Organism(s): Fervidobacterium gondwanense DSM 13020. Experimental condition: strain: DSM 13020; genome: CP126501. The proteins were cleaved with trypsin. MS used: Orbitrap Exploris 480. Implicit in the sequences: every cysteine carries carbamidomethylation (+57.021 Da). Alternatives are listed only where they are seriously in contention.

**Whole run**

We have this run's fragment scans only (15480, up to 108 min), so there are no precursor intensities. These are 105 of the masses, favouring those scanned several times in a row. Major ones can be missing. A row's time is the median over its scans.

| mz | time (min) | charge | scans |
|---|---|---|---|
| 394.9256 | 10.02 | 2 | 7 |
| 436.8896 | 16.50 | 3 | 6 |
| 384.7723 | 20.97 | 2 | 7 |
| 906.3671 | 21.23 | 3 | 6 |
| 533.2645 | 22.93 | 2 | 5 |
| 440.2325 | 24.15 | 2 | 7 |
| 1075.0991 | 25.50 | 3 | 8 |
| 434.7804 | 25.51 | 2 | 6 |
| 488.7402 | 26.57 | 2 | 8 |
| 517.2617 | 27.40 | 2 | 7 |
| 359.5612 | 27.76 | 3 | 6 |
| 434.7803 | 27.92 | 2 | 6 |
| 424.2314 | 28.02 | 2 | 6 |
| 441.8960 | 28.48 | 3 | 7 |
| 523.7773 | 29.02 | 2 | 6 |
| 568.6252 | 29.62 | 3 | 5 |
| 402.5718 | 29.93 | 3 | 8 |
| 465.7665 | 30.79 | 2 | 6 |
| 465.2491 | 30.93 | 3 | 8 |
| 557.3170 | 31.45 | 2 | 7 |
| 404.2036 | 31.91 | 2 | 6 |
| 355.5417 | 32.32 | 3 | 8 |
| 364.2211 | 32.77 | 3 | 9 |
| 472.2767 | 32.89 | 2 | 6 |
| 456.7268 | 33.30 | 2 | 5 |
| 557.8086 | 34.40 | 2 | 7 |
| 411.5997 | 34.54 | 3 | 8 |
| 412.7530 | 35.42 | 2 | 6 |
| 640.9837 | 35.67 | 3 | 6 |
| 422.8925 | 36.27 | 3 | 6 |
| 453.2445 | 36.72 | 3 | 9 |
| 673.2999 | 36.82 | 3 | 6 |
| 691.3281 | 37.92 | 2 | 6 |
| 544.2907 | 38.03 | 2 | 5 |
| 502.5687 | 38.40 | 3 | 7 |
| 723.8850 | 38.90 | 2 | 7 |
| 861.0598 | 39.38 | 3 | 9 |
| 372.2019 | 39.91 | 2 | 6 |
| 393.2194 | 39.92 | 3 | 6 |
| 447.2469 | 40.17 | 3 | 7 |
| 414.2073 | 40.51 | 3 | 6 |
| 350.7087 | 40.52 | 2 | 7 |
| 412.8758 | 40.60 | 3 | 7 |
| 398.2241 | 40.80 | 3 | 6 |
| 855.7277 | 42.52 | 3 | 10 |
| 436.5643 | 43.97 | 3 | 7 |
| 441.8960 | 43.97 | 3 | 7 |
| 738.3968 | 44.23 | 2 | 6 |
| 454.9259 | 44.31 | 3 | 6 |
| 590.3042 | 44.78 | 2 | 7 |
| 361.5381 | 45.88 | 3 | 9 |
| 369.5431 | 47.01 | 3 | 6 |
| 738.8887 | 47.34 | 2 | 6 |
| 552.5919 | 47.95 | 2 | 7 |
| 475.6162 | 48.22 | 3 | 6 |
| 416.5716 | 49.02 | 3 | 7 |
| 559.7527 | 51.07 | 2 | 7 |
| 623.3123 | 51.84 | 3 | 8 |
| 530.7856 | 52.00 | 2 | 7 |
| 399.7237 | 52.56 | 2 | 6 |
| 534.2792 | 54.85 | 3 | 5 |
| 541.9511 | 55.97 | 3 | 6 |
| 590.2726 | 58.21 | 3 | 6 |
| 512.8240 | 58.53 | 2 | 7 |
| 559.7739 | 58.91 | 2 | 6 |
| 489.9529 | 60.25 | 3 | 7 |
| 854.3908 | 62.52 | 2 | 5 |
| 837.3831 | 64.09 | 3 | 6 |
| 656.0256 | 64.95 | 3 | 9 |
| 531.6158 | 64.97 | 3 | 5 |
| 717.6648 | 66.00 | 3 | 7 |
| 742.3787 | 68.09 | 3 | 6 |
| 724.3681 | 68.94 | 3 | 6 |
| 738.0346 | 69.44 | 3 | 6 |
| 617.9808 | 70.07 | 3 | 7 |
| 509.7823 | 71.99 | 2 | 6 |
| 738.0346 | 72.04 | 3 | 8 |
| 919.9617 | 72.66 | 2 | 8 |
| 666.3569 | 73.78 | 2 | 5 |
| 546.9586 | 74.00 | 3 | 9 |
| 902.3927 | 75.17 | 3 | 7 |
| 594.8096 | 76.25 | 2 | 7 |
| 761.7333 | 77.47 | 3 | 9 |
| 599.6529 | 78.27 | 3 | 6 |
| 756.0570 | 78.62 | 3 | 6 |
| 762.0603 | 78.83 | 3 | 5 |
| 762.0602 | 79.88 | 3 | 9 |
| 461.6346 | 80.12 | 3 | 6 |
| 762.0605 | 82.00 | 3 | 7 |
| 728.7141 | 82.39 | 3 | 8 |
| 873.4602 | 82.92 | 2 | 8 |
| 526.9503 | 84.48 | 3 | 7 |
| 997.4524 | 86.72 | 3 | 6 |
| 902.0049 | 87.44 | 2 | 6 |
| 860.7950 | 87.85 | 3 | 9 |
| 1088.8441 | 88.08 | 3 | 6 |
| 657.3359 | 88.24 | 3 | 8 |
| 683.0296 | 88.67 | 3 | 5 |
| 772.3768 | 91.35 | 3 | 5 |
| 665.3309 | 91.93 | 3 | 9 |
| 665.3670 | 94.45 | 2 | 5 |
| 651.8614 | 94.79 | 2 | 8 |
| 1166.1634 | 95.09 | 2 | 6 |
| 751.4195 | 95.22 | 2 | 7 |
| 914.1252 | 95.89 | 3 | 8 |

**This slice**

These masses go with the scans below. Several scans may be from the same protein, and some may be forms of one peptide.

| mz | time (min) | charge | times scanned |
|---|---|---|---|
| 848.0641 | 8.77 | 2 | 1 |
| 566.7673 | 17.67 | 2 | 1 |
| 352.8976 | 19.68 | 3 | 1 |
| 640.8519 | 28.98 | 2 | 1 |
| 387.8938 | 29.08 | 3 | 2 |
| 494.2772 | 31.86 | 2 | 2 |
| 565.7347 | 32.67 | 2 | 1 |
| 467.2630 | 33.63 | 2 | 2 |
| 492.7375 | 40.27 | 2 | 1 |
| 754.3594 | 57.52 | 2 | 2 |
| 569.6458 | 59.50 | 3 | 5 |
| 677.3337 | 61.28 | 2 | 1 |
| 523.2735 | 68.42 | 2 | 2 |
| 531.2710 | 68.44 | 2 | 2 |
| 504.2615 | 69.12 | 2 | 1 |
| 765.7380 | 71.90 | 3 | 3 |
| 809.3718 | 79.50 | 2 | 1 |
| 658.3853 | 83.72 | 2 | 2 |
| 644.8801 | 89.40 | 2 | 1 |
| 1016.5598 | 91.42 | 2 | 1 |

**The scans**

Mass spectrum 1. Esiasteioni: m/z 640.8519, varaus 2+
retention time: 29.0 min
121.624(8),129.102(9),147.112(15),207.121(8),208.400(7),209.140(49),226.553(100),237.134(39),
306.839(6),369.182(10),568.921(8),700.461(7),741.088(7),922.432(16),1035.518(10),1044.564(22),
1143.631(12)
First choice: HVDTQGVGQLVK, 99%
From: Pyruvate, phosphate dikinase (SAMN02745226_00613, A0A1M7S7Q3)
Marked peaks:
121.624(8) <none>,129.102(9) <y1-H2O>,147.112(15) <y1>,207.121(8) <none>,208.400(7) <none>,209.140(49) <a2>,226.553(100) <none>,237.134(39) <b2>,
306.839(6) <none>,369.182(10) <b7^2+>,568.921(8) <none>,700.461(7) <none>,741.088(7) <none>,922.432(16) <b9>,1035.518(10) <b10>,1044.564(22) <y10>,
1143.631(12) <y11>

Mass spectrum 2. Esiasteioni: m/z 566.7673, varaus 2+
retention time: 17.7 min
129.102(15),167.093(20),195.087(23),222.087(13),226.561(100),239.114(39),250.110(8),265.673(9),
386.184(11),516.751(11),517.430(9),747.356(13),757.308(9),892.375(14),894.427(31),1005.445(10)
First choice: THFIEDNEK, 90%
From: Glutamine-dependent NAD(+) synthetase (nadE, A0A1M7TBZ1)
Marked peaks:
129.102(15) <y1-H2O>,167.093(20) <none>,195.087(23) <none>,222.087(13) <none>,226.561(100) <none>,239.114(39) <b2>,250.110(8) <none>,265.673(9) <none>,
386.184(11) <b3>,516.751(11) <none>,517.430(9) <none>,747.356(13) <y6>,757.308(9) <none>,892.375(14) <none>,894.427(31) <y7>,1005.445(10) <none>

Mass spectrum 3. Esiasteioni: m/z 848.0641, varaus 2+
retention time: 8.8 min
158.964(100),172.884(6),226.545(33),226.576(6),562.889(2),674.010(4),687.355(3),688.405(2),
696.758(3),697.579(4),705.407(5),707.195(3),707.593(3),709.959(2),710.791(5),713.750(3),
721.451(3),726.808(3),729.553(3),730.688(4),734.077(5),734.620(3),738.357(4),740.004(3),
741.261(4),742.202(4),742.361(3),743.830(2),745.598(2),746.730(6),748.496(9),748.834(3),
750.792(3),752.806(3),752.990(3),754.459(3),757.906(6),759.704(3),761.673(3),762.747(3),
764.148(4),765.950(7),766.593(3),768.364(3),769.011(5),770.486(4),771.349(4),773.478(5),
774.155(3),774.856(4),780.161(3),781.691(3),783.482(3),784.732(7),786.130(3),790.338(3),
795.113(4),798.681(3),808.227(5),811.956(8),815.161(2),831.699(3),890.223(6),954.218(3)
First choice: not identified

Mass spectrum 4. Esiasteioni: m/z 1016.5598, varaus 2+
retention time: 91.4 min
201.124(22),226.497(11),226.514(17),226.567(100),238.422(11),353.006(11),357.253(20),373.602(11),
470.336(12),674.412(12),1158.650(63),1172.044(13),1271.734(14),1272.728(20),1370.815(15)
First choice: TVFEGQVLPSNSVGFLPIK, 90%
From: Peptide/nickel transport system substrate-binding protein (SAMN02745226_00400, A0A1M7S0J8)
Marked peaks:
201.124(22) <b2>,226.497(11) <none>,226.514(17) <none>,226.567(100) <none>,238.422(11) <none>,353.006(11) <none>,357.253(20) <y3>,373.602(11) <none>,
470.336(12) <y4>,674.412(12) <y6>,1158.650(63) <y11>,1172.044(13) <none>,1271.734(14) <y12>,1272.728(20) <y12 isotope>,1370.815(15) <y13>

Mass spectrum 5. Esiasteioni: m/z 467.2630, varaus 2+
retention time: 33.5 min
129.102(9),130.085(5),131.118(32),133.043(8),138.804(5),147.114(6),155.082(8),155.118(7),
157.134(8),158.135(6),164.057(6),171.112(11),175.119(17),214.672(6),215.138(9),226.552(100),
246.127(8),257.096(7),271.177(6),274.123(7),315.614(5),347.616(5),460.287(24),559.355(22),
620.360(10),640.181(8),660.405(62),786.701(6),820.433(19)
First choice: LCTVATLR, 95%
Marked peaks:
129.102(9) <none>,130.085(5) <none>,131.118(32) <none>,133.043(8) <imm. C(cam)>,138.804(5) <none>,147.114(6) <none>,155.082(8) <none>,155.118(7) <none>,
157.134(8) <none>,158.135(6) <none>,164.057(6) <none>,171.112(11) <none>,175.119(17) <y1>,214.672(6) <none>,215.138(9) <none>,226.552(100) <none>,
246.127(8) <a2>,257.096(7) <none>,271.177(6) <y2-NH3>,274.123(7) <b2>,315.614(5) <none>,347.616(5) <none>,460.287(24) <y4>,559.355(22) <y5>,
620.360(10) <none>,640.181(8) <none>,660.405(62) <y6>,786.701(6) <none>,820.433(19) <y7>

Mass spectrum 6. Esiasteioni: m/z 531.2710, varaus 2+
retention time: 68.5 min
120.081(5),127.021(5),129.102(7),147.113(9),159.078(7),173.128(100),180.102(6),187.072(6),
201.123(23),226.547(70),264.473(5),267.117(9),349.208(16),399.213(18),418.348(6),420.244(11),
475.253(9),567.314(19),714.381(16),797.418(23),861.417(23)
First choice: SIM(ox)FFATTK, 99%
From: Pyruvate, phosphate dikinase (SAMN02745226_00613, A0A1M7S7Q3)
Marked peaks:
120.081(5) <imm. F>,127.021(5) <none>,129.102(7) <y1-H2O>,147.113(9) <y1>,159.078(7) <none>,173.128(100) <a2>,180.102(6) <none>,187.072(6) <none>,
201.123(23) <b2>,226.547(70) <none>,264.473(5) <none>,267.117(9) <none>,349.208(16) <y3>,399.213(18) <none>,418.348(6) <none>,420.244(11) <y4>,
475.253(9) <none>,567.314(19) <y5>,714.381(16) <y6>,797.418(23) <y7-CH4SO>,861.417(23) <y7>

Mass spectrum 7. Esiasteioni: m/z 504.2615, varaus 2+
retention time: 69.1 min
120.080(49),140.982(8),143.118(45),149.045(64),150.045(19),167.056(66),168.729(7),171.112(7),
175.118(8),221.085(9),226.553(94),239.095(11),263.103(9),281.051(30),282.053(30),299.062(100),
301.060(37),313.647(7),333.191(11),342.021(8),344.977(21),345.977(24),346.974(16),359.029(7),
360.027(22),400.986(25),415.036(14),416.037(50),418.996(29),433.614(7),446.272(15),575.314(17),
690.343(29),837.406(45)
First choice: GIFDELGTR, 99%
From: Adenosyl-chloride synthase (SAMN02745226_00790, A0A1M7SE88)
Marked peaks:
120.080(49) <imm. F>,140.982(8) <none>,143.118(45) <a2>,149.045(64) <none>,150.045(19) <none>,167.056(66) <none>,168.729(7) <none>,171.112(7) <b2>,
175.118(8) <y1>,221.085(9) <none>,226.553(94) <none>,239.095(11) <none>,263.103(9) <none>,281.051(30) <none>,282.053(30) <none>,299.062(100) <none>,
301.060(37) <none>,313.647(7) <none>,333.191(11) <y3>,342.021(8) <none>,344.977(21) <none>,345.977(24) <none>,346.974(16) <none>,359.029(7) <none>,
360.027(22) <none>,400.986(25) <none>,415.036(14) <none>,416.037(50) <none>,418.996(29) <none>,433.614(7) <none>,446.272(15) <y4>,575.314(17) <y5>,
690.343(29) <y6>,837.406(45) <y7>

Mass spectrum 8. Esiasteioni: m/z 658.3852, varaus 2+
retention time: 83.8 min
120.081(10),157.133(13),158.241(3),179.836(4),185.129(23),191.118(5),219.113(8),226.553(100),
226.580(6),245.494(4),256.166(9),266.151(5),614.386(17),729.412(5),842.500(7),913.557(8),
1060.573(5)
First choice: ALAFAIDPSVIAK, 90%
From: Peptide/nickel transport system substrate-binding protein (SAMN02745226_00400, A0A1M7S0J8)
Marked peaks:
120.081(10) <imm. F>,157.133(13) <a2>,158.241(3) <none>,179.836(4) <none>,185.129(23) <b2>,191.118(5) <none>,219.113(8) <none>,226.553(100) <none>,
226.580(6) <none>,245.494(4) <none>,256.166(9) <b3>,266.151(5) <none>,614.386(17) <y6>,729.412(5) <y7>,842.500(7) <y8>,913.557(8) <none>,
1060.573(5) <none>

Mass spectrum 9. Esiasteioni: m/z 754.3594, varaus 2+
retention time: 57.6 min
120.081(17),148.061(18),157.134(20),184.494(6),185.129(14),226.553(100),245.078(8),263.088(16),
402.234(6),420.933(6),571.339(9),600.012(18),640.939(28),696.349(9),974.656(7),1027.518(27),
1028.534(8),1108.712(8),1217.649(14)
First choice: AIVMRPETEFADE, 90%
From: Pyruvate ferredoxin oxidoreductase, delta subunit (SAMN02745226_01005, A0A1M7SKM1)
Marked peaks:
120.081(17) <imm. F>,148.061(18) <y1>,157.134(20) <a2>,184.494(6) <none>,185.129(14) <b2>,226.553(100) <none>,245.078(8) <y2-H2O>,263.088(16) <y2>,
402.234(6) <none>,420.933(6) <none>,571.339(9) <b5>,600.012(18) <none>,640.939(28) <none>,696.349(9) <none>,974.656(7) <none>,1027.518(27) <b9>,
1028.534(8) <none>,1108.712(8) <none>,1217.649(14) <none>

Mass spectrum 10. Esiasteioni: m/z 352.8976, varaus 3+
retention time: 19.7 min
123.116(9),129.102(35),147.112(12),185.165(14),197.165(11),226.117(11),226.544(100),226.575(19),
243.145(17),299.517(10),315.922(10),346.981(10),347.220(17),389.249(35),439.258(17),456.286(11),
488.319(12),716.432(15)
First choice: KIVDLVNKK, 99%
From: Adenosyl-chloride synthase (SAMN02745226_00790, A0A1M7SE88)
Marked peaks:
123.116(9) <none>,129.102(35) <y1-H2O>,147.112(12) <y1>,185.165(14) <none>,197.165(11) <none>,226.117(11) <none>,226.544(100) <none>,226.575(19) <none>,
243.145(17) <none>,299.517(10) <none>,315.922(10) <none>,346.981(10) <none>,347.220(17) <prec-NH3^3+>,389.249(35) <y3>,439.258(17) <b4-NH3>,456.286(11) <b4>,
488.319(12) <y4>,716.432(15) <y6>

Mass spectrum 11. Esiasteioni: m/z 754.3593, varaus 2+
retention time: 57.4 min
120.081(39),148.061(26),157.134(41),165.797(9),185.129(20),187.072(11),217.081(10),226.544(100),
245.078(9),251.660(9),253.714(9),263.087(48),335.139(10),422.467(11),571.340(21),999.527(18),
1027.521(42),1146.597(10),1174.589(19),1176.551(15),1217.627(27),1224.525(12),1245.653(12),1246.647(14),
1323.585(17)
Same precursor as scan 9 and at about the same time. Recurring here: that scan's b2, b5, b9, y1 and y2.
First choice: AIVMRPETEFADE, 99%
From: Pyruvate ferredoxin oxidoreductase, delta subunit (SAMN02745226_01005, A0A1M7SKM1)
Marked peaks:
120.081(39) <imm. F>,148.061(26) <y1>,157.134(41) <a2>,165.797(9) <none>,185.129(20) <b2>,187.072(11) <int(AD)>,217.081(10) <none>,226.544(100) <none>,
245.078(9) <y2-H2O>,251.660(9) <none>,253.714(9) <none>,263.087(48) <y2>,335.139(10) <none>,422.467(11) <none>,571.340(21) <b5>,999.527(18) <a9>,
1027.521(42) <b9>,1146.597(10) <a10>,1174.589(19) <b10>,1176.551(15) <none>,1217.627(27) <none>,1224.525(12) <y10>,1245.653(12) <b11>,1246.647(14) <b11 isotope>,
1323.585(17) <y11>

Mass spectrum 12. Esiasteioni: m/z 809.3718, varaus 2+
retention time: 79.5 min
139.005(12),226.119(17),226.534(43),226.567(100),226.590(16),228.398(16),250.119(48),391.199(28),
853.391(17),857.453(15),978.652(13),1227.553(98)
First choice: NYLPNYGVFDEMR, 60%
From: Glutamine-dependent NAD(+) synthetase (nadE, A0A1M7TBZ1), if the peptide is right
Marked peaks:
139.005(12) <none>,226.119(17) <none>,226.534(43) <none>,226.567(100) <none>,226.590(16) <none>,228.398(16) <none>,250.119(48) <a2>,391.199(28) <b3>,
853.391(17) <y7>,857.453(15) <none>,978.652(13) <none>,1227.553(98) <y10>

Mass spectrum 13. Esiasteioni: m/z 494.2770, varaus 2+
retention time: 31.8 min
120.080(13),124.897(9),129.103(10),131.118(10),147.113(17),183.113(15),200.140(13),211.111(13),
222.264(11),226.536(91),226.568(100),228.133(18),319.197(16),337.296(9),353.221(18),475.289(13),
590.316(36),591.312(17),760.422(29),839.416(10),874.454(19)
First choice: LNGIDGVTAK, 99%
From: Iron-only hydrogenase system regulator (SAMN02745226_00758, A0A1M7SCU5)
Marked peaks:
120.080(13) <none>,124.897(9) <none>,129.103(10) <y1-H2O>,131.118(10) <none>,147.113(17) <y1>,183.113(15) <none>,200.140(13) <a2>,211.111(13) <b2-NH3>,
222.264(11) <none>,226.536(91) <none>,226.568(100) <none>,228.133(18) <b2>,319.197(16) <y3>,337.296(9) <none>,353.221(18) <none>,475.289(13) <y5>,
590.316(36) <y6>,591.312(17) <none>,760.422(29) <y8>,839.416(10) <none>,874.454(19) <y9>

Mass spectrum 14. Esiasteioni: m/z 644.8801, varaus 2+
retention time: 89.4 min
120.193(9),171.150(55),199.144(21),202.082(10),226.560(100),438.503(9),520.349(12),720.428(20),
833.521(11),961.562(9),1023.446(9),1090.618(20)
First choice: VVEQIAEIFLK, 99%
From: Peptide/nickel transport system substrate-binding protein (SAMN02745226_00400, A0A1M7S0J8)
Marked peaks:
120.193(9) <none>,171.150(55) <a2>,199.144(21) <b2>,202.082(10) <none>,226.560(100) <none>,438.503(9) <none>,520.349(12) <y4>,720.428(20) <y6>,
833.521(11) <y7>,961.562(9) <y8>,1023.446(9) <none>,1090.618(20) <y9>

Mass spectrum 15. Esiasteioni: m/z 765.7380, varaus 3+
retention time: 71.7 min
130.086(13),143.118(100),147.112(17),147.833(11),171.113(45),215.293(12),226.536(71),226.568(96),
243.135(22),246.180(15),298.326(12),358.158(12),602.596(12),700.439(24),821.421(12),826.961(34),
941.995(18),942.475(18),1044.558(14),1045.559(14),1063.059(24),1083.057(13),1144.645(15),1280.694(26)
First choice: GILEDDPFKHVDTQGVGQLVK, 90%
From: Pyruvate, phosphate dikinase (SAMN02745226_00613, A0A1M7S7Q3)
Marked peaks:
130.086(13) <y1-NH3>,143.118(100) <a2>,147.112(17) <y1>,147.833(11) <none>,171.113(45) <b2>,215.293(12) <none>,226.536(71) <none>,226.568(96) <none>,
243.135(22) <int(LE)>,246.180(15) <y2>,298.326(12) <none>,358.158(12) <int(LED)>,602.596(12) <none>,700.439(24) <y7>,821.421(12) <none>,826.961(34) <y15^2+>,
941.995(18) <y17^2+>,942.475(18) <none>,1044.558(14) <y10>,1045.559(14) <y10 isotope>,1063.059(24) <y19^2+>,1083.057(13) <none>,1144.645(15) <none>,1280.694(26) <y12>

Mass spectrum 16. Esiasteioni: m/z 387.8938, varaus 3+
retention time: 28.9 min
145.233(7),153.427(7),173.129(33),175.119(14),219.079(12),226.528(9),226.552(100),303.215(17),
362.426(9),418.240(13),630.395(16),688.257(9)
First choice: TVM(ox)AILVDKR, 90%
From: Iron-only hydrogenase system regulator (SAMN02745226_00758, A0A1M7SCU5)
Marked peaks:
145.233(7) <none>,153.427(7) <none>,173.129(33) <a2>,175.119(14) <y1>,219.079(12) <none>,226.528(9) <none>,226.552(100) <none>,303.215(17) <y2>,
362.426(9) <none>,418.240(13) <y3>,630.395(16) <y5>,688.257(9) <none>

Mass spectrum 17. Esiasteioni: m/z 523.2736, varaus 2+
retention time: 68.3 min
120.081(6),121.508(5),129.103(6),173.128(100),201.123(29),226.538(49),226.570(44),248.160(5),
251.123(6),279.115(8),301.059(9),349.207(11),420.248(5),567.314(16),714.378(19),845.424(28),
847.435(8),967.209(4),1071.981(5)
Relative to scan 6, the neutral mass is about 15.99 Da lighter. Shared peaks include scan 6's b2, y3, y4, y5 and y6. Moved by the same mass: that scan's y7 to 845.424.
First choice: SIMFFATTK, 99%
From: Pyruvate, phosphate dikinase (SAMN02745226_00613, A0A1M7S7Q3)
Marked peaks:
120.081(6) <imm. F>,121.508(5) <none>,129.103(6) <y1-H2O>,173.128(100) <a2>,201.123(29) <b2>,226.538(49) <none>,226.570(44) <none>,248.160(5) <y2>,
251.123(6) <int(MF-CO)>,279.115(8) <int(MF)>,301.059(9) <none>,349.207(11) <y3>,420.248(5) <y4>,567.314(16) <y5>,714.378(19) <y6>,845.424(28) <y7>,
847.435(8) <none>,967.209(4) <none>,1071.981(5) <none>

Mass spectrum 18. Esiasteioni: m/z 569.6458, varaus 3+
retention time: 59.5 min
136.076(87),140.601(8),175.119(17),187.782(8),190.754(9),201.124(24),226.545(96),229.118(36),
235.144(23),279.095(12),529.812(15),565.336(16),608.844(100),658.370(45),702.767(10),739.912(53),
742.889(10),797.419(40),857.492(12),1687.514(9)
First choice: LDYVSASPYRIPVAR, 99%
From: Pyruvate, phosphate dikinase (SAMN02745226_00613, A0A1M7S7Q3)
Marked peaks:
136.076(87) <imm. Y>,140.601(8) <none>,175.119(17) <y1>,187.782(8) <none>,190.754(9) <none>,201.124(24) <a2>,226.545(96) <none>,229.118(36) <b2>,
235.144(23) <none>,279.095(12) <int(DY)>,529.812(15) <y9^2+>,565.336(16) <y10^2+>,608.844(100) <y11^2+>,658.370(45) <y12^2+>,702.767(10) <none>,739.912(53) <y13^2+>,
742.889(10) <none>,797.419(40) <y14^2+>,857.492(12) <y7-NH3>,1687.514(9) <none>

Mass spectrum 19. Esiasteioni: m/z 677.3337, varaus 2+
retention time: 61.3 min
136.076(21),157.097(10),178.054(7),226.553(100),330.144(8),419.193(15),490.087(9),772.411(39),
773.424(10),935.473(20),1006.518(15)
First choice: SPYAYPVTWGGR, 90%
From: Peptide/nickel transport system substrate-binding protein (SAMN02745226_00400, A0A1M7S0J8)
Marked peaks:
136.076(21) <imm. Y>,157.097(10) <a2>,178.054(7) <none>,226.553(100) <none>,330.144(8) <b3-H2O>,419.193(15) <b4>,490.087(9) <none>,772.411(39) <y7>,
773.424(10) <none>,935.473(20) <y8>,1006.518(15) <y9>

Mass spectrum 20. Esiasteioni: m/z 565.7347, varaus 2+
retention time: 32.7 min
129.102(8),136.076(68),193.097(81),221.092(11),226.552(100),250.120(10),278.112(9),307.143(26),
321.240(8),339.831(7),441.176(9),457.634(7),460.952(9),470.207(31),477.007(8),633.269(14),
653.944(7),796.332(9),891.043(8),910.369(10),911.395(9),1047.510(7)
First choice: GYNYYYCK, 99%
From: Pyruvate ferredoxin oxidoreductase, delta subunit (SAMN02745226_01005, A0A1M7SKM1)
Marked peaks:
129.102(8) <y1-H2O>,136.076(68) <imm. Y>,193.097(81) <a2>,221.092(11) <b2>,226.552(100) <none>,250.120(10) <int(YN-CO)>,278.112(9) <int(YN)>,307.143(26) <y2>,
321.240(8) <none>,339.831(7) <none>,441.176(9) <int(YNY)>,457.634(7) <none>,460.952(9) <none>,470.207(31) <y3>,477.007(8) <none>,633.269(14) <y4>,
653.944(7) <none>,796.332(9) <y5>,891.043(8) <none>,910.369(10) <y6>,911.395(9) <none>,1047.510(7) <none>

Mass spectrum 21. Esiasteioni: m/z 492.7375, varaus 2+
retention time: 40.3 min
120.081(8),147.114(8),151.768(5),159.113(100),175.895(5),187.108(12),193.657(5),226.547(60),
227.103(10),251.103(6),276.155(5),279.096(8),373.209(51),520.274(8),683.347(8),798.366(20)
First choice: SVDYFPEK, 99%
From: Adenosyl-chloride synthase (SAMN02745226_00790, A0A1M7SE88)
Marked peaks:
120.081(8) <imm. F>,147.114(8) <y1>,151.768(5) <none>,159.113(100) <a2>,175.895(5) <none>,187.108(12) <b2>,193.657(5) <none>,226.547(60) <none>,
227.103(10) <int(PE)>,251.103(6) <int(DY-CO)>,276.155(5) <y2>,279.096(8) <int(DY)>,373.209(51) <y3>,520.274(8) <y4>,683.347(8) <y5>,798.366(20) <y6>

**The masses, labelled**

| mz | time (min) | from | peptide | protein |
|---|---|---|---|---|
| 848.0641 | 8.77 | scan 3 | unassigned | - |
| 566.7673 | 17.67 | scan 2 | THFIEDNEK | nadE |
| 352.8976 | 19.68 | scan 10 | KIVDLVNKK | Adenosyl-chloride synthase (A0A1M7SE88) |
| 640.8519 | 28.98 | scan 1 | HVDTQGVGQLVK | Pyruvate, phosphate dikinase (A0A1M7S7Q3) |
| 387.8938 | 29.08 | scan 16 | TVM(ox)AILVDKR | Iron-only hydrogenase system regulator (A0A1M7SCU5) |
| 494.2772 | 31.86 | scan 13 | LNGIDGVTAK | Iron-only hydrogenase system regulator (A0A1M7SCU5) |
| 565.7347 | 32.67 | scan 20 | GYNYYYCK | Pyruvate ferredoxin oxidoreductase, delta subunit (A0A1M7SKM1) |
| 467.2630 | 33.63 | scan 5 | LCTVATLR | - |
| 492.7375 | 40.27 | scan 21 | SVDYFPEK | Adenosyl-chloride synthase (A0A1M7SE88) |
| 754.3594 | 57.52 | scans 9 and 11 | AIVMRPETEFADE | Pyruvate ferredoxin oxidoreductase, delta subunit (A0A1M7SKM1) |
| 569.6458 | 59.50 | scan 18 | LDYVSASPYRIPVAR | Pyruvate, phosphate dikinase (A0A1M7S7Q3) |
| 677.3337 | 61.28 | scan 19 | SPYAYPVTWGGR | Peptide/nickel transport system substrate-binding protein (A0A1M7S0J8) |
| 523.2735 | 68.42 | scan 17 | SIMFFATTK | Pyruvate, phosphate dikinase (A0A1M7S7Q3) |
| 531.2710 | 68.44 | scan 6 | SIM(ox)FFATTK | Pyruvate, phosphate dikinase (A0A1M7S7Q3) |
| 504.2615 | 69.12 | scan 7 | GIFDELGTR | Adenosyl-chloride synthase (A0A1M7SE88) |
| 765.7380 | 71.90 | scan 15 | GILEDDPFKHVDTQGVGQLVK | Pyruvate, phosphate dikinase (A0A1M7S7Q3) |
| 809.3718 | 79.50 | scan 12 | NYLPNYGVFDEMR (uncertain) | nadE, if the peptide is right |
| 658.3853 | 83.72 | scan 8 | ALAFAIDPSVIAK | Peptide/nickel transport system substrate-binding protein (A0A1M7S0J8) |
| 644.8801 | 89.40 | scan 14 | VVEQIAEIFLK | Peptide/nickel transport system substrate-binding protein (A0A1M7S0J8) |
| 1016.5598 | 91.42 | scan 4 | TVFEGQVLPSNSVGFLPIK | Peptide/nickel transport system substrate-binding protein (A0A1M7S0J8) |

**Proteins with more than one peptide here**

- Scans 1, 6, 15, 17 and 18: 4 peptides of Pyruvate, phosphate dikinase (SAMN02745226_00613, A0A1M7S7Q3). These scans cover residues 799-819 and 846-869 of its 881 residues.
- Scans 4, 8, 14 and 19: 4 peptides of Peptide/nickel transport system substrate-binding protein (SAMN02745226_00400, A0A1M7S0J8). These scans cover residues 299-330, 494-504 and 533-544 of its 559 residues.
- Scans 7, 10 and 21: 3 peptides of Adenosyl-chloride synthase (SAMN02745226_00790, A0A1M7SE88). These scans cover residues 47-54, 100-108 and 133-141 of its 248 residues.
- Scans 9, 11 and 20: 2 peptides of Pyruvate ferredoxin oxidoreductase, delta subunit (SAMN02745226_01005, A0A1M7SKM1). These scans cover residues 70-77 and 104-116 of its 116 residues.
- Scans 13 and 16: 2 peptides of Iron-only hydrogenase system regulator (SAMN02745226_00758, A0A1M7SCU5). These scans cover residues 9-18 and 74-83 of its 89 residues.